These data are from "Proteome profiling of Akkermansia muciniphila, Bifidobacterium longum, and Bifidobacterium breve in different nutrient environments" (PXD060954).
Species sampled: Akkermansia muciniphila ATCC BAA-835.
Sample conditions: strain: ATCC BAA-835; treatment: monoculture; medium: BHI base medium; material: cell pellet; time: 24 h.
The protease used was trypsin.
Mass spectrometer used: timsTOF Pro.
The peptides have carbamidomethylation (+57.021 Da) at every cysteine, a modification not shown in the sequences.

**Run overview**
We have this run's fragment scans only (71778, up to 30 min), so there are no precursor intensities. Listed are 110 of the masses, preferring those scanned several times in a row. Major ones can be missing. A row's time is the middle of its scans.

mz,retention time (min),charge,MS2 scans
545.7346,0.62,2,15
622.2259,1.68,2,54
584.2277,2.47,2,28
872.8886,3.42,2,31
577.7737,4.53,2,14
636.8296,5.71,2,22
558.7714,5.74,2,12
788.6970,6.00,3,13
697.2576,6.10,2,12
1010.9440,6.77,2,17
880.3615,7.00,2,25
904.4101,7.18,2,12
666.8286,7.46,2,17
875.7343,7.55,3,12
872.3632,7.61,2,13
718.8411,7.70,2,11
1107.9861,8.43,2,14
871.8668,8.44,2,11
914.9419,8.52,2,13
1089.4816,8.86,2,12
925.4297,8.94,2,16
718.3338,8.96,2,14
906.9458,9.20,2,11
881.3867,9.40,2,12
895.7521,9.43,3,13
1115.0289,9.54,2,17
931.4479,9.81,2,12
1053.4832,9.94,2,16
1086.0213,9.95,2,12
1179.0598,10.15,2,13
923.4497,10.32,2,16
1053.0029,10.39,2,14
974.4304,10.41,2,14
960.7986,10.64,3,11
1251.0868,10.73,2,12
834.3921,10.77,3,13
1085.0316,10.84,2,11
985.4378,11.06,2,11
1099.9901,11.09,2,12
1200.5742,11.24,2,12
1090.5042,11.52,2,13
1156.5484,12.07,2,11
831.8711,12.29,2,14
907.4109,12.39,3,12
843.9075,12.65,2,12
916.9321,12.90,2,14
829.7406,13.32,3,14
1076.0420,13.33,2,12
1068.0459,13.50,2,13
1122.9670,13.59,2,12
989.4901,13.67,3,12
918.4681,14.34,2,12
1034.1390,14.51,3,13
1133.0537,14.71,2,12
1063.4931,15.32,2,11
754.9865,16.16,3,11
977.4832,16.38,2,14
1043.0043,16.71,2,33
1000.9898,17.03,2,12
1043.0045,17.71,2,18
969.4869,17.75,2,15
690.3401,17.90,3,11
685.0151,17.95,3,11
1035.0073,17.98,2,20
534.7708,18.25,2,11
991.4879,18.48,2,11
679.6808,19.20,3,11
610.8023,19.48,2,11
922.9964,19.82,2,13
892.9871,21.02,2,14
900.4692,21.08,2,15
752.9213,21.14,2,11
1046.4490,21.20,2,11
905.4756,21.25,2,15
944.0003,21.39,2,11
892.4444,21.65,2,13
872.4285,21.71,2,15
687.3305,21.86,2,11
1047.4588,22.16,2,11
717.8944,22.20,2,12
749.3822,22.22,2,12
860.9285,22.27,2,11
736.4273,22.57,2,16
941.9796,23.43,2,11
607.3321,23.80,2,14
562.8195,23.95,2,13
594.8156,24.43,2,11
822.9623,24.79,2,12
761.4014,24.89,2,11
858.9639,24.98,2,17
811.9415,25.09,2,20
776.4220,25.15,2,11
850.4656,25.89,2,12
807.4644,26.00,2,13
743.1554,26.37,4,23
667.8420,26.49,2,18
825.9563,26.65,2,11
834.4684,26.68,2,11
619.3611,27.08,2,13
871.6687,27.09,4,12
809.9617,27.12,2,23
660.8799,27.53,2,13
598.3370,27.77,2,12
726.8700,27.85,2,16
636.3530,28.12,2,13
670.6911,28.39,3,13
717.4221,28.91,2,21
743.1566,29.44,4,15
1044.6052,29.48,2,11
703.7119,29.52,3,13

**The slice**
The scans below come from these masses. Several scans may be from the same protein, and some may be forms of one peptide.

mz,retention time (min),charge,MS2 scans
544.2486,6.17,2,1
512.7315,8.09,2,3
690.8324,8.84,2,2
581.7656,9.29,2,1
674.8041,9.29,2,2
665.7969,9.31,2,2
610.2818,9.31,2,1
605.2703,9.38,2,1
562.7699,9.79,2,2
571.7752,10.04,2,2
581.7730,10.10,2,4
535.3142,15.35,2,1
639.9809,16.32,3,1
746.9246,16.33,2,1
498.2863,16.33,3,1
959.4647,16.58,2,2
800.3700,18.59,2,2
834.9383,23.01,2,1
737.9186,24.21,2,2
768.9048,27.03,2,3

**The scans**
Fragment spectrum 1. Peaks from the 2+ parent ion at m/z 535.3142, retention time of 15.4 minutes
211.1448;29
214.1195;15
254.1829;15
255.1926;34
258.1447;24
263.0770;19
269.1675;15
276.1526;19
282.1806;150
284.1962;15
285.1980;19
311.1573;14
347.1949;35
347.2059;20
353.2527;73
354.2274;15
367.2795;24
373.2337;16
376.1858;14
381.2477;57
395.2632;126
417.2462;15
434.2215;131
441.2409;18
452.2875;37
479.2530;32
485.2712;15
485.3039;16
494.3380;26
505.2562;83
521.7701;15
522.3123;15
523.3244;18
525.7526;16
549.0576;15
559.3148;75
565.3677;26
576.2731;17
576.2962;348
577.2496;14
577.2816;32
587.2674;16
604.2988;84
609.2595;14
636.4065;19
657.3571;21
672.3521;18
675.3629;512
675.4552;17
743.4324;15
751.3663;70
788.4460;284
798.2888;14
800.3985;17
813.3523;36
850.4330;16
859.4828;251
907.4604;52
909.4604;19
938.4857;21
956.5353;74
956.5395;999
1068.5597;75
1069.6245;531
Plausible peptides:
#1 LPALVAASAEK 0.99
Peak annotations: 276.15 -> y2 +EK, 347.19 -> y3 +A, 434.22 -> y4 +S, 505.26 -> y5 +A, 576.30 -> y6 +A, 675.36 -> y7 +V, 788.45 -> y8 +L, 859.48 -> y9 +A, 956.54 -> y10 +P, 211.14 -> b2 +LP, 282.18 -> b3 +A, 395.26 -> b4 +L, 494.34 -> b5 +V, 565.37 -> b6 +A, 636.41 -> b7 +A, 258.14 -> y2-H2O, 657.36 -> y7-H2O, 254.18 -> a3, 1069.62 -> prec, 284.20 -> int(ALV), 381.25 -> int(PALV), 452.29 -> int(PALVA), 523.32 -> int(PALVAA)

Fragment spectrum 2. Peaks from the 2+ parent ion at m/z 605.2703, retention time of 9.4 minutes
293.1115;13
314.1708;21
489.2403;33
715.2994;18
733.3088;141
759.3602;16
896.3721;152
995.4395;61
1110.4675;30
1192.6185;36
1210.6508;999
Plausible peptides:
#1 VDVYEDENAR 0.99
Peak annotations: 489.24 -> y4, 733.31 -> y6 +ED, 896.37 -> y7 +Y, 995.44 -> y8 +V, 1110.47 -> y9 +D, 314.17 -> b3 +VDV, 715.30 -> y6-H2O

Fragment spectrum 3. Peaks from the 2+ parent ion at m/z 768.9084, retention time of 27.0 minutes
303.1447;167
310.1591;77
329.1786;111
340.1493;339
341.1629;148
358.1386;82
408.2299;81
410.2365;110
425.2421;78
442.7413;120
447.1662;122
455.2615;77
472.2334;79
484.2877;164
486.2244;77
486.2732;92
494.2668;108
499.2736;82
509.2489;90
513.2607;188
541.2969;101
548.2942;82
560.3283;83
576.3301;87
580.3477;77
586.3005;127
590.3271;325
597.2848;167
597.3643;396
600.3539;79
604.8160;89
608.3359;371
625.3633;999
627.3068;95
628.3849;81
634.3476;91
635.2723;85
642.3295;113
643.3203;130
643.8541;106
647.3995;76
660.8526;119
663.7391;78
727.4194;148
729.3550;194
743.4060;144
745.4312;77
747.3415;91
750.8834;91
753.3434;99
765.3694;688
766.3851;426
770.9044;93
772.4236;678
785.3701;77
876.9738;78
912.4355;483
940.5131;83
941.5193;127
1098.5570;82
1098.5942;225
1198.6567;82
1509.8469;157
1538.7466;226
Plausible peptides:
#1 QGGVLGIFPAGTVSSF 0.80
Peak annotations: 340.15 -> y3 +SSF, 597.28 -> y6 +GTV, 765.37 -> y8 +PA, 912.44 -> y9 +F, 455.26 -> b5, 625.36 -> b7 +GI, 772.42 -> b8 +F, 940.51 -> b10 +PA, 1098.59 -> b12 +GT, 494.27 -> b6-H2O, 608.34 -> b7-NH3, 597.36 -> a7, 329.18 -> int(AGTV), 513.26 -> int(PAGTVS)

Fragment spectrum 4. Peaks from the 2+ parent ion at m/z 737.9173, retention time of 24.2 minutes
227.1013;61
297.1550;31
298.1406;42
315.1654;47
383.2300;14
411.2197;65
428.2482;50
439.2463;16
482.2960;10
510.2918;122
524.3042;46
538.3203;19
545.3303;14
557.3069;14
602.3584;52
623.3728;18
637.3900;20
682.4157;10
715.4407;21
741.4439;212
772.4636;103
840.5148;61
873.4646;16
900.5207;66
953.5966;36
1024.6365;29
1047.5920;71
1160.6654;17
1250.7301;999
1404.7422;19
Plausible peptides:
#1 NSLLFQGISLINR 0.99
Peak annotations: 602.36 -> y5, 715.44 -> y6 +I, 772.46 -> y7 +G, 900.52 -> y8 +Q, 1047.59 -> y9 +F, 524.30 -> y9(2+), 1160.67 -> y10 +L, 637.39 -> y11(2+) +L, 315.17 -> b3 +NSL, 428.25 -> b4 +L, 297.16 -> b3-H2O, 298.14 -> b3-NH3, 411.22 -> b4-NH3, 557.31 -> b5-H2O

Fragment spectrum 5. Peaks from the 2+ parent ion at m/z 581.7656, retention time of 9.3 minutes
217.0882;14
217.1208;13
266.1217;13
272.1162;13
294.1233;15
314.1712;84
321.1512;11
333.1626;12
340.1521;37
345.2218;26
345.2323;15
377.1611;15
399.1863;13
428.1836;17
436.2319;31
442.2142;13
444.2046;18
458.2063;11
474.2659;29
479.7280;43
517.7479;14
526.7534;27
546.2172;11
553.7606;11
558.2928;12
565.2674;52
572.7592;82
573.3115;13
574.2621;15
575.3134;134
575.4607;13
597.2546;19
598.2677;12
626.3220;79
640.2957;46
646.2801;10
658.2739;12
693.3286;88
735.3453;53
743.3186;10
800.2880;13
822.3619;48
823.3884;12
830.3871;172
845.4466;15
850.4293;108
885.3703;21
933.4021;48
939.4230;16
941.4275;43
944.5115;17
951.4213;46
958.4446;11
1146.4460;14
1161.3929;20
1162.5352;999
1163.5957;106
Plausible peptides:
#1 GFQHQEGGFR 0.90
Peak annotations: 436.23 -> y4, 565.27 -> y5 +E, 693.33 -> y6 +Q, 830.39 -> y7 +H, 958.44 -> y8 +Q, 479.73 -> y8(2+), 598.27 -> b5, 941.43 -> y8-NH3, 572.76 -> prec-H2O(2+), 1162.54 -> prec

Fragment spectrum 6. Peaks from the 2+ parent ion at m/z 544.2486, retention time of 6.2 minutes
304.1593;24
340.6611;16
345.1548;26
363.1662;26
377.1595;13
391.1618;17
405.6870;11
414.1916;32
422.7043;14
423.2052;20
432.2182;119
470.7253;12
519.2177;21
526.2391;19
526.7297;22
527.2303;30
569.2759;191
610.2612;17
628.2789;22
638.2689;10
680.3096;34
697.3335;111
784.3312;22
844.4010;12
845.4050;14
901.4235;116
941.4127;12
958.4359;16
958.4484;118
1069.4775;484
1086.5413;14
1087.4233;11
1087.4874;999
Plausible peptides:
#1 EGGFQHQER 0.99
Peak annotations: 304.16 -> y2 +ER, 432.22 -> y3 +Q, 569.28 -> y4 +H, 697.33 -> y5 +Q, 844.40 -> y6 +F, 422.70 -> y6(2+), 901.42 -> y7 +G, 958.45 -> y8 +G, 391.16 -> b4, 519.22 -> b5 +Q, 784.33 -> b7 +HQ, 680.31 -> y5-NH3, 340.66 -> y5-NH3(2+), 414.19 -> y6-NH3(2+), 941.41 -> y8-NH3, 470.73 -> y8-H2O(2+), 638.27 -> b6-H2O, 363.17 -> a4, 1087.49 -> prec

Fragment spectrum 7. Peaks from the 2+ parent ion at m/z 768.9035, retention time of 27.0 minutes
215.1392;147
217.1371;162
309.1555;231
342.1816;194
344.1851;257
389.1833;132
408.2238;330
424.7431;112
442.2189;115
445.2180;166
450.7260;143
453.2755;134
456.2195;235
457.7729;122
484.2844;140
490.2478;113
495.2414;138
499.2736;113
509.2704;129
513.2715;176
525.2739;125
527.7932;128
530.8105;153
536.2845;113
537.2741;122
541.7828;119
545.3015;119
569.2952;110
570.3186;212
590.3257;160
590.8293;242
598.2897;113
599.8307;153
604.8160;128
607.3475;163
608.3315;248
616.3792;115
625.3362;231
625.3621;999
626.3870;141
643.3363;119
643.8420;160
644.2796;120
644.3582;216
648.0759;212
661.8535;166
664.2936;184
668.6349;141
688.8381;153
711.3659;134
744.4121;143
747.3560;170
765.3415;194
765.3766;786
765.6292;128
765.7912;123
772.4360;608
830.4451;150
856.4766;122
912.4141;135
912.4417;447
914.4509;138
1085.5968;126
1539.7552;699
Plausible peptides:
#1 QGGVLGIFPAGTVSSF 0.60
Peak annotations: 765.38 -> y8, 912.44 -> y9 +F, 342.18 -> b4, 625.36 -> b7 +LGI, 772.44 -> b8 +F, 747.36 -> y8-H2O, 607.35 -> b7-H2O, 608.33 -> b7-NH3

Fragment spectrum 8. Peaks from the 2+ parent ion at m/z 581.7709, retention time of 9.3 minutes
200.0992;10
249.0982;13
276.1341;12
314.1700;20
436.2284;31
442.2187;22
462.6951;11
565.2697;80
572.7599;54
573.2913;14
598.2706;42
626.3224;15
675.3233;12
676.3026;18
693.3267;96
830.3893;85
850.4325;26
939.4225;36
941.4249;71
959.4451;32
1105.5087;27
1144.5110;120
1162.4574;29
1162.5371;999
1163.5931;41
The same precursor as scan 5 and at about the same time. Shared peaks include scan 5's b5, y4, y5, y6 and y7.
Plausible peptides:
#1 GFQHQEGGFR 0.99
Peak annotations: 436.23 -> y4, 565.27 -> y5 +E, 693.33 -> y6 +Q, 830.39 -> y7 +H, 1105.51 -> y9 +FQ, 598.27 -> b5, 675.32 -> y6-H2O, 676.30 -> y6-NH3, 941.42 -> y8-NH3, 572.76 -> prec-H2O(2+), 1162.54 -> prec

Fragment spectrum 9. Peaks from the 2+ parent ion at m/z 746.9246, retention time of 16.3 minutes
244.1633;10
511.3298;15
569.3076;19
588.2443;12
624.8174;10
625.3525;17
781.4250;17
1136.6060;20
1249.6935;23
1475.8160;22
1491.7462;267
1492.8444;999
Plausible peptides:
#1 LQLRPGDLENIPK 0.90
Peak annotations: 244.16 -> y2 +PK, 511.33 -> b4, 1136.61 -> b10, 1249.69 -> b11 +I, 625.35 -> b11(2+), 1492.84 -> prec

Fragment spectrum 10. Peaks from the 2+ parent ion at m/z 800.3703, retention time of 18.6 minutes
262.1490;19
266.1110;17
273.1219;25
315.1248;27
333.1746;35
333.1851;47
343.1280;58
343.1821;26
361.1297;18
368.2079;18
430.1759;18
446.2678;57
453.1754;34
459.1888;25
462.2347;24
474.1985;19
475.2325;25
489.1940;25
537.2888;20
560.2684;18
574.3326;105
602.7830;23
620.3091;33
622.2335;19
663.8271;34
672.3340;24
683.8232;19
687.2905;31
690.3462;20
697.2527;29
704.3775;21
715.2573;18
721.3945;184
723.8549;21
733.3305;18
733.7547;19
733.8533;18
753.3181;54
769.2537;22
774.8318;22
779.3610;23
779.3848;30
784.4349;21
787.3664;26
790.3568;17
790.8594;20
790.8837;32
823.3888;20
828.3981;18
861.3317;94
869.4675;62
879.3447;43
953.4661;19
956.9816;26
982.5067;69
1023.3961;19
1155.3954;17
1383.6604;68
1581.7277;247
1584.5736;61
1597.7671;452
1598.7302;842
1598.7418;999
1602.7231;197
Plausible peptides:
#1 ESGSQENFFQLASR 0.99
Peak annotations: 262.15 -> y2 +SR, 333.19 -> y3 +A, 446.27 -> y4 +L, 574.33 -> y5 +Q, 721.39 -> y6 +F, 982.51 -> y8 +NF, 620.31 -> y10(2+) +QE, 663.83 -> y11(2+) +S, 1383.66 -> y12 +G, 361.13 -> b4, 489.19 -> b5 +Q, 879.34 -> b8 +ENF, 704.38 -> y6-NH3, 683.82 -> y12-NH3(2+), 343.13 -> b4-H2O, 715.26 -> b7-NH3, 861.33 -> b8-H2O

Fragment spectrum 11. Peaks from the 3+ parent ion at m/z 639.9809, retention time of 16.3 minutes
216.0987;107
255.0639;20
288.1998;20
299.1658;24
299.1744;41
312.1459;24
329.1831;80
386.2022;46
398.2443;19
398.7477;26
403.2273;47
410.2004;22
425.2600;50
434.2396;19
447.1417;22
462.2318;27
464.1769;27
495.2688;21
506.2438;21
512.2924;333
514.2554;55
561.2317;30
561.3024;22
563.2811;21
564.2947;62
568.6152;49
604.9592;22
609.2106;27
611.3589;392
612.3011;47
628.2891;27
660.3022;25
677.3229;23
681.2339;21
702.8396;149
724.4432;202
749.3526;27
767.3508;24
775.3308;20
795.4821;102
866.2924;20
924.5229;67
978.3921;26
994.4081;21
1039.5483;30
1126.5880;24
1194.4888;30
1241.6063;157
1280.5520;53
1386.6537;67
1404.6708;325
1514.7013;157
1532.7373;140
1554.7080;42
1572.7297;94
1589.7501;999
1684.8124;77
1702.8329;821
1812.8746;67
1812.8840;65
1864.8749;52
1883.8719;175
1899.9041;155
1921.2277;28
Plausible peptides:
#1 SQLGQYDSDEAIVSHLR 0.99
Peak annotations: 288.20 -> y2 +LR, 425.26 -> y3 +H, 512.29 -> y4 +S, 611.36 -> y5 +V, 724.44 -> y6 +I, 795.48 -> y7 +A, 398.24 -> y7(2+), 924.52 -> y8 +E, 1039.55 -> y9 +D, 1126.59 -> y10 +S, 1241.61 -> y11 +D, 1404.67 -> y12 +Y, 702.84 -> y12(2+), 1532.74 -> y13 +Q, 1589.75 -> y14 +G, 1702.83 -> y15 +L, 216.10 -> b2 +SQ, 329.18 -> b3 +L, 386.20 -> b4 +G, 514.26 -> b5 +Q, 677.32 -> b6 +Y, 994.41 -> b9 +DSD, 1194.49 -> b11 +EA, 495.27 -> y4-NH3, 612.30 -> y11-H2O(2+), 1386.65 -> y12-H2O, 1572.73 -> y14-NH3, 1684.81 -> y15-H2O, 1812.88 -> y16-H2O, 660.30 -> b6-NH3, 775.33 -> b7-NH3, 462.23 -> int(LGQY), 464.18 -> int(GQYD)

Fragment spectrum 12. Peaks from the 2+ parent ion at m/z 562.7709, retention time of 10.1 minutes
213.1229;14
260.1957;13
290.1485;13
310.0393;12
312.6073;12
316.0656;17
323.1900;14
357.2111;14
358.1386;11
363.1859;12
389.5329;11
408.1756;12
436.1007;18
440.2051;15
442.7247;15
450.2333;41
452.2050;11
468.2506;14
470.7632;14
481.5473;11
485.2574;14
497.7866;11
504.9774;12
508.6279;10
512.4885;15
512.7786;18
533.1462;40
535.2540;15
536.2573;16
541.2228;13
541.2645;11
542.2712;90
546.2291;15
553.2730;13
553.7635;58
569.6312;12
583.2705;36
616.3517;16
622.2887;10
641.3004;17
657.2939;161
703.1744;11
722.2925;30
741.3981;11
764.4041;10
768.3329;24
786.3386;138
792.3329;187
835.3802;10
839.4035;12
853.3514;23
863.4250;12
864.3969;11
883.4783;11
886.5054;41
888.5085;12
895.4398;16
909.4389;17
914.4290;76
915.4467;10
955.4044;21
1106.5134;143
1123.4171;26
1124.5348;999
Plausible peptides:
#1 (pyro)-EVKEDGYFR 0.65
Peak annotations: 485.26 -> y3 +YFR, 542.27 -> y4 +G, 657.29 -> y5 +D, 786.34 -> y6 +E, 914.43 -> y7 +K, 468.25 -> b4, 583.27 -> b5 +D, 768.33 -> y6-H2O, 450.23 -> b4-H2O, 622.29 -> b6-H2O, 553.76 -> prec-H2O(2+), 1124.53 -> prec, 357.21 -> int(VKE)

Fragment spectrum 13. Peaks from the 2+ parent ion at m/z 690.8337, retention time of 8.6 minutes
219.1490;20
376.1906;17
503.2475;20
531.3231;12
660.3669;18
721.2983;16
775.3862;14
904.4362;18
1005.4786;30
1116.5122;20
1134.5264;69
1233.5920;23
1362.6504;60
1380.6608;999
Plausible peptides:
#1 FVETEDEREVK 0.99
Peak annotations: 531.32 -> y4, 660.37 -> y5 +E, 775.39 -> y6 +D, 904.44 -> y7 +E, 1005.48 -> y8 +T, 503.25 -> y8(2+), 1134.53 -> y9 +E, 1233.59 -> y10 +V, 376.19 -> b3 +FVE, 721.30 -> b6 +TED, 1116.51 -> y9-H2O, 219.15 -> a2, 1380.66 -> prec

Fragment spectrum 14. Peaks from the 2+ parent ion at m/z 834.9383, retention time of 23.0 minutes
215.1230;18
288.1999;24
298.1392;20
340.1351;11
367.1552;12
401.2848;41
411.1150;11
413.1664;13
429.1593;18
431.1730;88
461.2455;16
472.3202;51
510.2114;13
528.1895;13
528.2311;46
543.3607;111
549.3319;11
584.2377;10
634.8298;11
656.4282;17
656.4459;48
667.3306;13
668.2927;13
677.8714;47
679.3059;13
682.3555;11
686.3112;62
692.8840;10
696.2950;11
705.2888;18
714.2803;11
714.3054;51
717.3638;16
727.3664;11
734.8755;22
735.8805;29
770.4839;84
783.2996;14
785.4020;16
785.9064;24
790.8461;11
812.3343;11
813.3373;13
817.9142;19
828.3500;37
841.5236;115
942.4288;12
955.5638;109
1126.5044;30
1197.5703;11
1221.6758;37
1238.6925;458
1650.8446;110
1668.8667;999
Plausible peptides:
#1 VTDDPWNANIAAIIR 0.99
Peak annotations: 288.20 -> y2 +IR, 401.28 -> y3 +I, 472.32 -> y4 +A, 543.36 -> y5 +A, 656.45 -> y6 +I, 770.48 -> y7 +N, 841.52 -> y8 +A, 955.56 -> y9 +N, 1238.69 -> y11 +PW, 734.88 -> y13(2+) +DD, 785.40 -> y14(2+) +T, 431.17 -> b4, 528.23 -> b5 +P, 714.31 -> b6 +W, 828.35 -> b7 +N, 1126.50 -> b10 +ANI, 1221.68 -> y11-NH3, 298.14 -> b3-H2O, 413.17 -> b4-H2O, 510.21 -> b5-H2O, 696.30 -> b6-H2O, 686.31 -> a6, 1668.87 -> prec, 429.16 -> int(TDDP), 785.91 -> y14(2+) isotope

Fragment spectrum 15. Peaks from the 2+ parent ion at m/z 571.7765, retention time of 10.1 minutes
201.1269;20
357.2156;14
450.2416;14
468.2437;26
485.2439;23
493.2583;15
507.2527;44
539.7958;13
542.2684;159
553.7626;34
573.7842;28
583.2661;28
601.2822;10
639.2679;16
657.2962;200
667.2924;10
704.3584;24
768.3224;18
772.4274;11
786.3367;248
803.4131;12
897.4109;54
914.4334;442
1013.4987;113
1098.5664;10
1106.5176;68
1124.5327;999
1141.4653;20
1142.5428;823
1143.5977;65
Plausible peptides:
#1 EVKEDGYFR 0.99
Peak annotations: 485.24 -> y3 +YFR, 542.27 -> y4 +G, 657.30 -> y5 +D, 786.34 -> y6 +E, 914.43 -> y7 +K, 1013.50 -> y8 +V, 507.25 -> y8(2+), 357.22 -> b3 +EVK, 601.28 -> b5 +ED, 768.32 -> y6-H2O, 897.41 -> y7-NH3, 468.24 -> b4-H2O, 583.27 -> b5-H2O, 1142.54 -> prec

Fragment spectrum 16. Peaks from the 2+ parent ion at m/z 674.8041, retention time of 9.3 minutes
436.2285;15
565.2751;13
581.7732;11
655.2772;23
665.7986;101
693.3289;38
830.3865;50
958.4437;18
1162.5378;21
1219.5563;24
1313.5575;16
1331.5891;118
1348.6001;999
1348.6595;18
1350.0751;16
Against scan 8, this peptide measures about 186.07 Da heavier. The peaks in common include that scan's y4, y5, y6 and y7.
Plausible peptides:
#1 EGGFQHQEGGFR 0.99
Peak annotations: 436.23 -> y4, 565.28 -> y5 +E, 693.33 -> y6 +Q, 830.39 -> y7 +H, 958.44 -> y8 +Q, 1162.54 -> y10 +GF, 581.77 -> y10(2+), 1219.56 -> y11 +G, 665.80 -> prec-H2O(2+), 1348.60 -> prec

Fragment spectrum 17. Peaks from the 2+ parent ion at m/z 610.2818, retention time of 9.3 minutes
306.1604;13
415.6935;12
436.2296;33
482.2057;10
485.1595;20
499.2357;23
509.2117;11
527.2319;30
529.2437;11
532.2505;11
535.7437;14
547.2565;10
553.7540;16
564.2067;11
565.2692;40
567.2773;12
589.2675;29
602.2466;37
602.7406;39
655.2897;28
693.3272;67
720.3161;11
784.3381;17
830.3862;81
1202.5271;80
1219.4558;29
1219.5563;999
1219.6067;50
Compared with scan 8, the neutral mass is about 57.02 Da heavier. The peaks in common include that scan's y4, y5, y6 and y7. Moved by the same mass: scan 8's b5 to 655.29 (b6 here).
Plausible peptides:
#1 GGFQHQEGGFR 0.90
Peak annotations: 436.23 -> y4, 565.27 -> y5 +E, 693.33 -> y6 +Q, 830.39 -> y7 +H, 415.69 -> y7(2+), 527.23 -> b5, 655.29 -> b6 +Q, 784.34 -> b7 +E, 547.26 -> y5-H2O, 499.24 -> a5, 1219.56 -> prec

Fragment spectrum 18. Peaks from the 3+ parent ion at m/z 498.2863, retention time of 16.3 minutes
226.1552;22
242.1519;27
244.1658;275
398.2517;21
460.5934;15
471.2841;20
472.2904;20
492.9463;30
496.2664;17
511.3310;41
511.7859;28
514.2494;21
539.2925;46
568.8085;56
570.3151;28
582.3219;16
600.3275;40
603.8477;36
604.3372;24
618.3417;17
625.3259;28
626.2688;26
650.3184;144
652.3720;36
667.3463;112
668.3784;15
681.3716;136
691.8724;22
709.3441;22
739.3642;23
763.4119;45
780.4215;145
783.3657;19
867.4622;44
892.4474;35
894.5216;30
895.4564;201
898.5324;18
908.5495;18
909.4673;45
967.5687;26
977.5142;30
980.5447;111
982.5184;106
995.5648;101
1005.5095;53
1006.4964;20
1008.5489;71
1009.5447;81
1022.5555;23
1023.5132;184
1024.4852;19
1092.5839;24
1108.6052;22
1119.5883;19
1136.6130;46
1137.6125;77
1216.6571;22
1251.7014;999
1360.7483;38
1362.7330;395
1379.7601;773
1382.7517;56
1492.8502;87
The same neutral mass as scan 9, in a different charge state and at about the same time. Shared peaks include scan 9's b4, b10 and y2.
Plausible peptides:
#1 LQLRPGDLENIPK 0.99
Peak annotations: 244.17 -> y2 +PK, 471.28 -> y4 +NI, 600.33 -> y5 +E, 982.52 -> y9, 1251.70 -> y11 +LR, 1379.76 -> y12 +Q, 460.59 -> y12(3+), 242.15 -> b2 +LQ, 511.33 -> b4 +LR, 780.42 -> b7 +PGD, 1022.56 -> b9 +LE, 511.79 -> b9(2+), 1136.61 -> b10 +N, 568.81 -> b10(2+), 226.16 -> y2-H2O, 582.32 -> y5-H2O, 867.46 -> y8-H2O, 1362.73 -> y12-NH3, 681.37 -> y12-H2O(2+), 763.41 -> b7-NH3, 1119.59 -> b10-NH3, 1108.61 -> a10, 1492.85 -> prec, 398.25 -> int(QLR)

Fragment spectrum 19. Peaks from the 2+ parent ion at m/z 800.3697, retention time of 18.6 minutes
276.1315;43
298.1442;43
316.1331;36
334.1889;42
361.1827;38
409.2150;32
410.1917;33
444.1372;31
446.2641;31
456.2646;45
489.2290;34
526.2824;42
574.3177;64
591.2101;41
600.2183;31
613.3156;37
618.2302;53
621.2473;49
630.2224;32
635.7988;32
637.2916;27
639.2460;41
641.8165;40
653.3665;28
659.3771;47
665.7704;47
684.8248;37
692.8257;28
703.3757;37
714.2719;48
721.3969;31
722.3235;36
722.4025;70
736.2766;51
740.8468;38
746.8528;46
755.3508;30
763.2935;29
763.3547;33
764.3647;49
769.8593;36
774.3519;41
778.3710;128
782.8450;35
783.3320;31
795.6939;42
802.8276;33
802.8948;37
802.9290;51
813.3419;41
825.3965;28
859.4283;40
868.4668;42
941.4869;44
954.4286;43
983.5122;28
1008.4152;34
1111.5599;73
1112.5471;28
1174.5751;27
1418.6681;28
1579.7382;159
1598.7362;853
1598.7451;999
Plausible peptides:
#1 ESGSQENFFQLASR 0.90
Peak annotations: 446.26 -> y4, 721.40 -> y6 +FQ, 868.47 -> y7 +F, 1111.56 -> y9 +EN, 618.23 -> b6, 703.38 -> y6-H2O, 600.22 -> b6-H2O, 714.27 -> b7-H2O, 1008.42 -> b9-H2O

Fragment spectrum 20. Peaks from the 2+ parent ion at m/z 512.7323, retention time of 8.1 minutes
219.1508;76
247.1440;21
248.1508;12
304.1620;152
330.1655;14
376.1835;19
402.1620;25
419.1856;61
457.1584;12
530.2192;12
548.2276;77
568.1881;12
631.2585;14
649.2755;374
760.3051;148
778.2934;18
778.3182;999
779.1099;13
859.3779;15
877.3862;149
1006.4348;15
Against scan 13, the neutral mass is about 356.20 Da lighter. Shared peaks include that scan's b3. Shifted by that mass: that scan's y5 to 304.16 (y2 here), y6 to 419.19 (y3 here), y7 to 548.23 (y4 here), y8 to 649.28 (y5 here), y9 to 778.32 (y6 here).
Plausible peptides:
#1 FVETEDER 0.99
Peak annotations: 304.16 -> y2 +ER, 419.19 -> y3 +D, 548.23 -> y4 +E, 649.28 -> y5 +T, 778.32 -> y6 +E, 877.39 -> y7 +V, 247.14 -> b2 +FV, 376.18 -> b3 +E, 402.16 -> y3-NH3, 530.22 -> y4-H2O, 631.26 -> y5-H2O, 760.31 -> y6-H2O, 859.38 -> y7-H2O, 219.15 -> a2, 330.17 -> int(VET)

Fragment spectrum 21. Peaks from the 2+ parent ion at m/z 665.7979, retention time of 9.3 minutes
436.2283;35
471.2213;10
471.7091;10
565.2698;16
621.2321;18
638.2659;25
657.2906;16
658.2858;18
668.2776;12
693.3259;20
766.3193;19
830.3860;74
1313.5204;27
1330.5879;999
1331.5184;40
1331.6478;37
Plausible peptides:
#1 (pyro)-EGGFQHQEGGFR 0.35
Peak annotations: 436.23 -> y4, 565.27 -> y5 +E, 693.33 -> y6 +Q, 830.39 -> y7 +H, 638.27 -> b6, 766.32 -> b7 +Q, 621.23 -> b6-NH3, 1330.59 -> prec

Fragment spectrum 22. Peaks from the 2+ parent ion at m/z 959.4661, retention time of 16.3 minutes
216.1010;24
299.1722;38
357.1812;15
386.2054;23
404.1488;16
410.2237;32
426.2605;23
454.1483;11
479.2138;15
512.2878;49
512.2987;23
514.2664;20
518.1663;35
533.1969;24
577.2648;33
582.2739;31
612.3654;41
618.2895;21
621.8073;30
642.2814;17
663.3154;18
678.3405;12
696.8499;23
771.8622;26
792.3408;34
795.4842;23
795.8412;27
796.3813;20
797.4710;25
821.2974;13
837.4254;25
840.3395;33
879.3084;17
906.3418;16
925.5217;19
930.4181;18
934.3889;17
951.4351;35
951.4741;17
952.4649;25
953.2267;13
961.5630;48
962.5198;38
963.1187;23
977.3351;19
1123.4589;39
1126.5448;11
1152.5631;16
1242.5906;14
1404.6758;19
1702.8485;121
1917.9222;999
The same neutral mass as scan 11, at another charge and at about the same time. Recurring here: scan 11's b2, b4, b5, y4, y7, y12 and y15.
Plausible peptides:
#1 SQLGQYDSDEAIVSHLR 0.70
Peak annotations: 512.30 -> y4, 795.48 -> y7 +AIV, 1404.68 -> y12, 1702.85 -> y15 +LGQ, 216.10 -> b2 +SQ, 386.21 -> b4 +LG, 514.27 -> b5 +Q, 792.34 -> b7 +YD, 1123.46 -> b10 +SDE

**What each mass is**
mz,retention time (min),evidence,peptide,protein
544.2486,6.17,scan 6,EGGFQHQER,Pseudouridine synthase (B2UMD6)
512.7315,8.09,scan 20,FVETEDER,Pseudouridine synthase (B2UMD6)
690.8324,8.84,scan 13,FVETEDEREVK,Pseudouridine synthase (B2UMD6)
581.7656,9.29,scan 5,GFQHQEGGFR,Pseudouridine synthase (B2UMD6)
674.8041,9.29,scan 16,EGGFQHQEGGFR,Pseudouridine synthase (B2UMD6)
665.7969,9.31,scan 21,(pyro)-EGGFQHQEGGFR (only a guess),"Pseudouridine synthase (B2UMD6), if the peptide is right"
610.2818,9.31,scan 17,GGFQHQEGGFR,Pseudouridine synthase (B2UMD6)
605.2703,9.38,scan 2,VDVYEDENAR,Phospholipid/glycerol acyltransferase (B2UPF3)
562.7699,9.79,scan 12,(pyro)-EVKEDGYFR (uncertain),"Pseudouridine synthase (B2UMD6), if the peptide is right"
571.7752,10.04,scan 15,EVKEDGYFR,Pseudouridine synthase (B2UMD6)
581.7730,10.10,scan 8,GFQHQEGGFR,Pseudouridine synthase (B2UMD6)
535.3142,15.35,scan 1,LPALVAASAEK,Phospholipid/glycerol acyltransferase (B2UPF3)
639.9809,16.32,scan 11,SQLGQYDSDEAIVSHLR,Phospholipid/glycerol acyltransferase (B2UPF3)
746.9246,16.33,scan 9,LQLRPGDLENIPK,Phospholipid/glycerol acyltransferase (B2UPF3)
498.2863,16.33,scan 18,LQLRPGDLENIPK,Phospholipid/glycerol acyltransferase (B2UPF3)
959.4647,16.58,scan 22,SQLGQYDSDEAIVSHLR (uncertain),"Phospholipid/glycerol acyltransferase (B2UPF3), if the peptide is right"
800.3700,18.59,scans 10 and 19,ESGSQENFFQLASR,Phospholipid/glycerol acyltransferase (B2UPF3)
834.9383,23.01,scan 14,VTDDPWNANIAAIIR,Phospholipid/glycerol acyltransferase (B2UPF3)
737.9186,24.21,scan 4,NSLLFQGISLINR,Phospholipid/glycerol acyltransferase (B2UPF3)
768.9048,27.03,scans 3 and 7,QGGVLGIFPAGTVSSF (uncertain),"Phospholipid/glycerol acyltransferase (B2UPF3), if the peptide is right"

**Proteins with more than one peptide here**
- Scans 1, 2, 4, 9, 10, 11, 14, 18 and 19: 7 peptides of Phospholipid/glycerol acyltransferase (Amuc_0593, B2UPF3). These scans cover residues 22-32, 51-64, 70-82, 134-143, 181-195, 210-222 and 252-268 of its 613 residues. Scans 3, 7 and 22 may belong here too.
- Scans 5, 6, 8, 13, 15, 16, 17 and 20: 7 peptides of Pseudouridine synthase (Amuc_0242, B2UMD6). These scans cover residues 299-315, 373-384 and 405-413 of its 467 residues. Scans 12 and 21 may belong here too.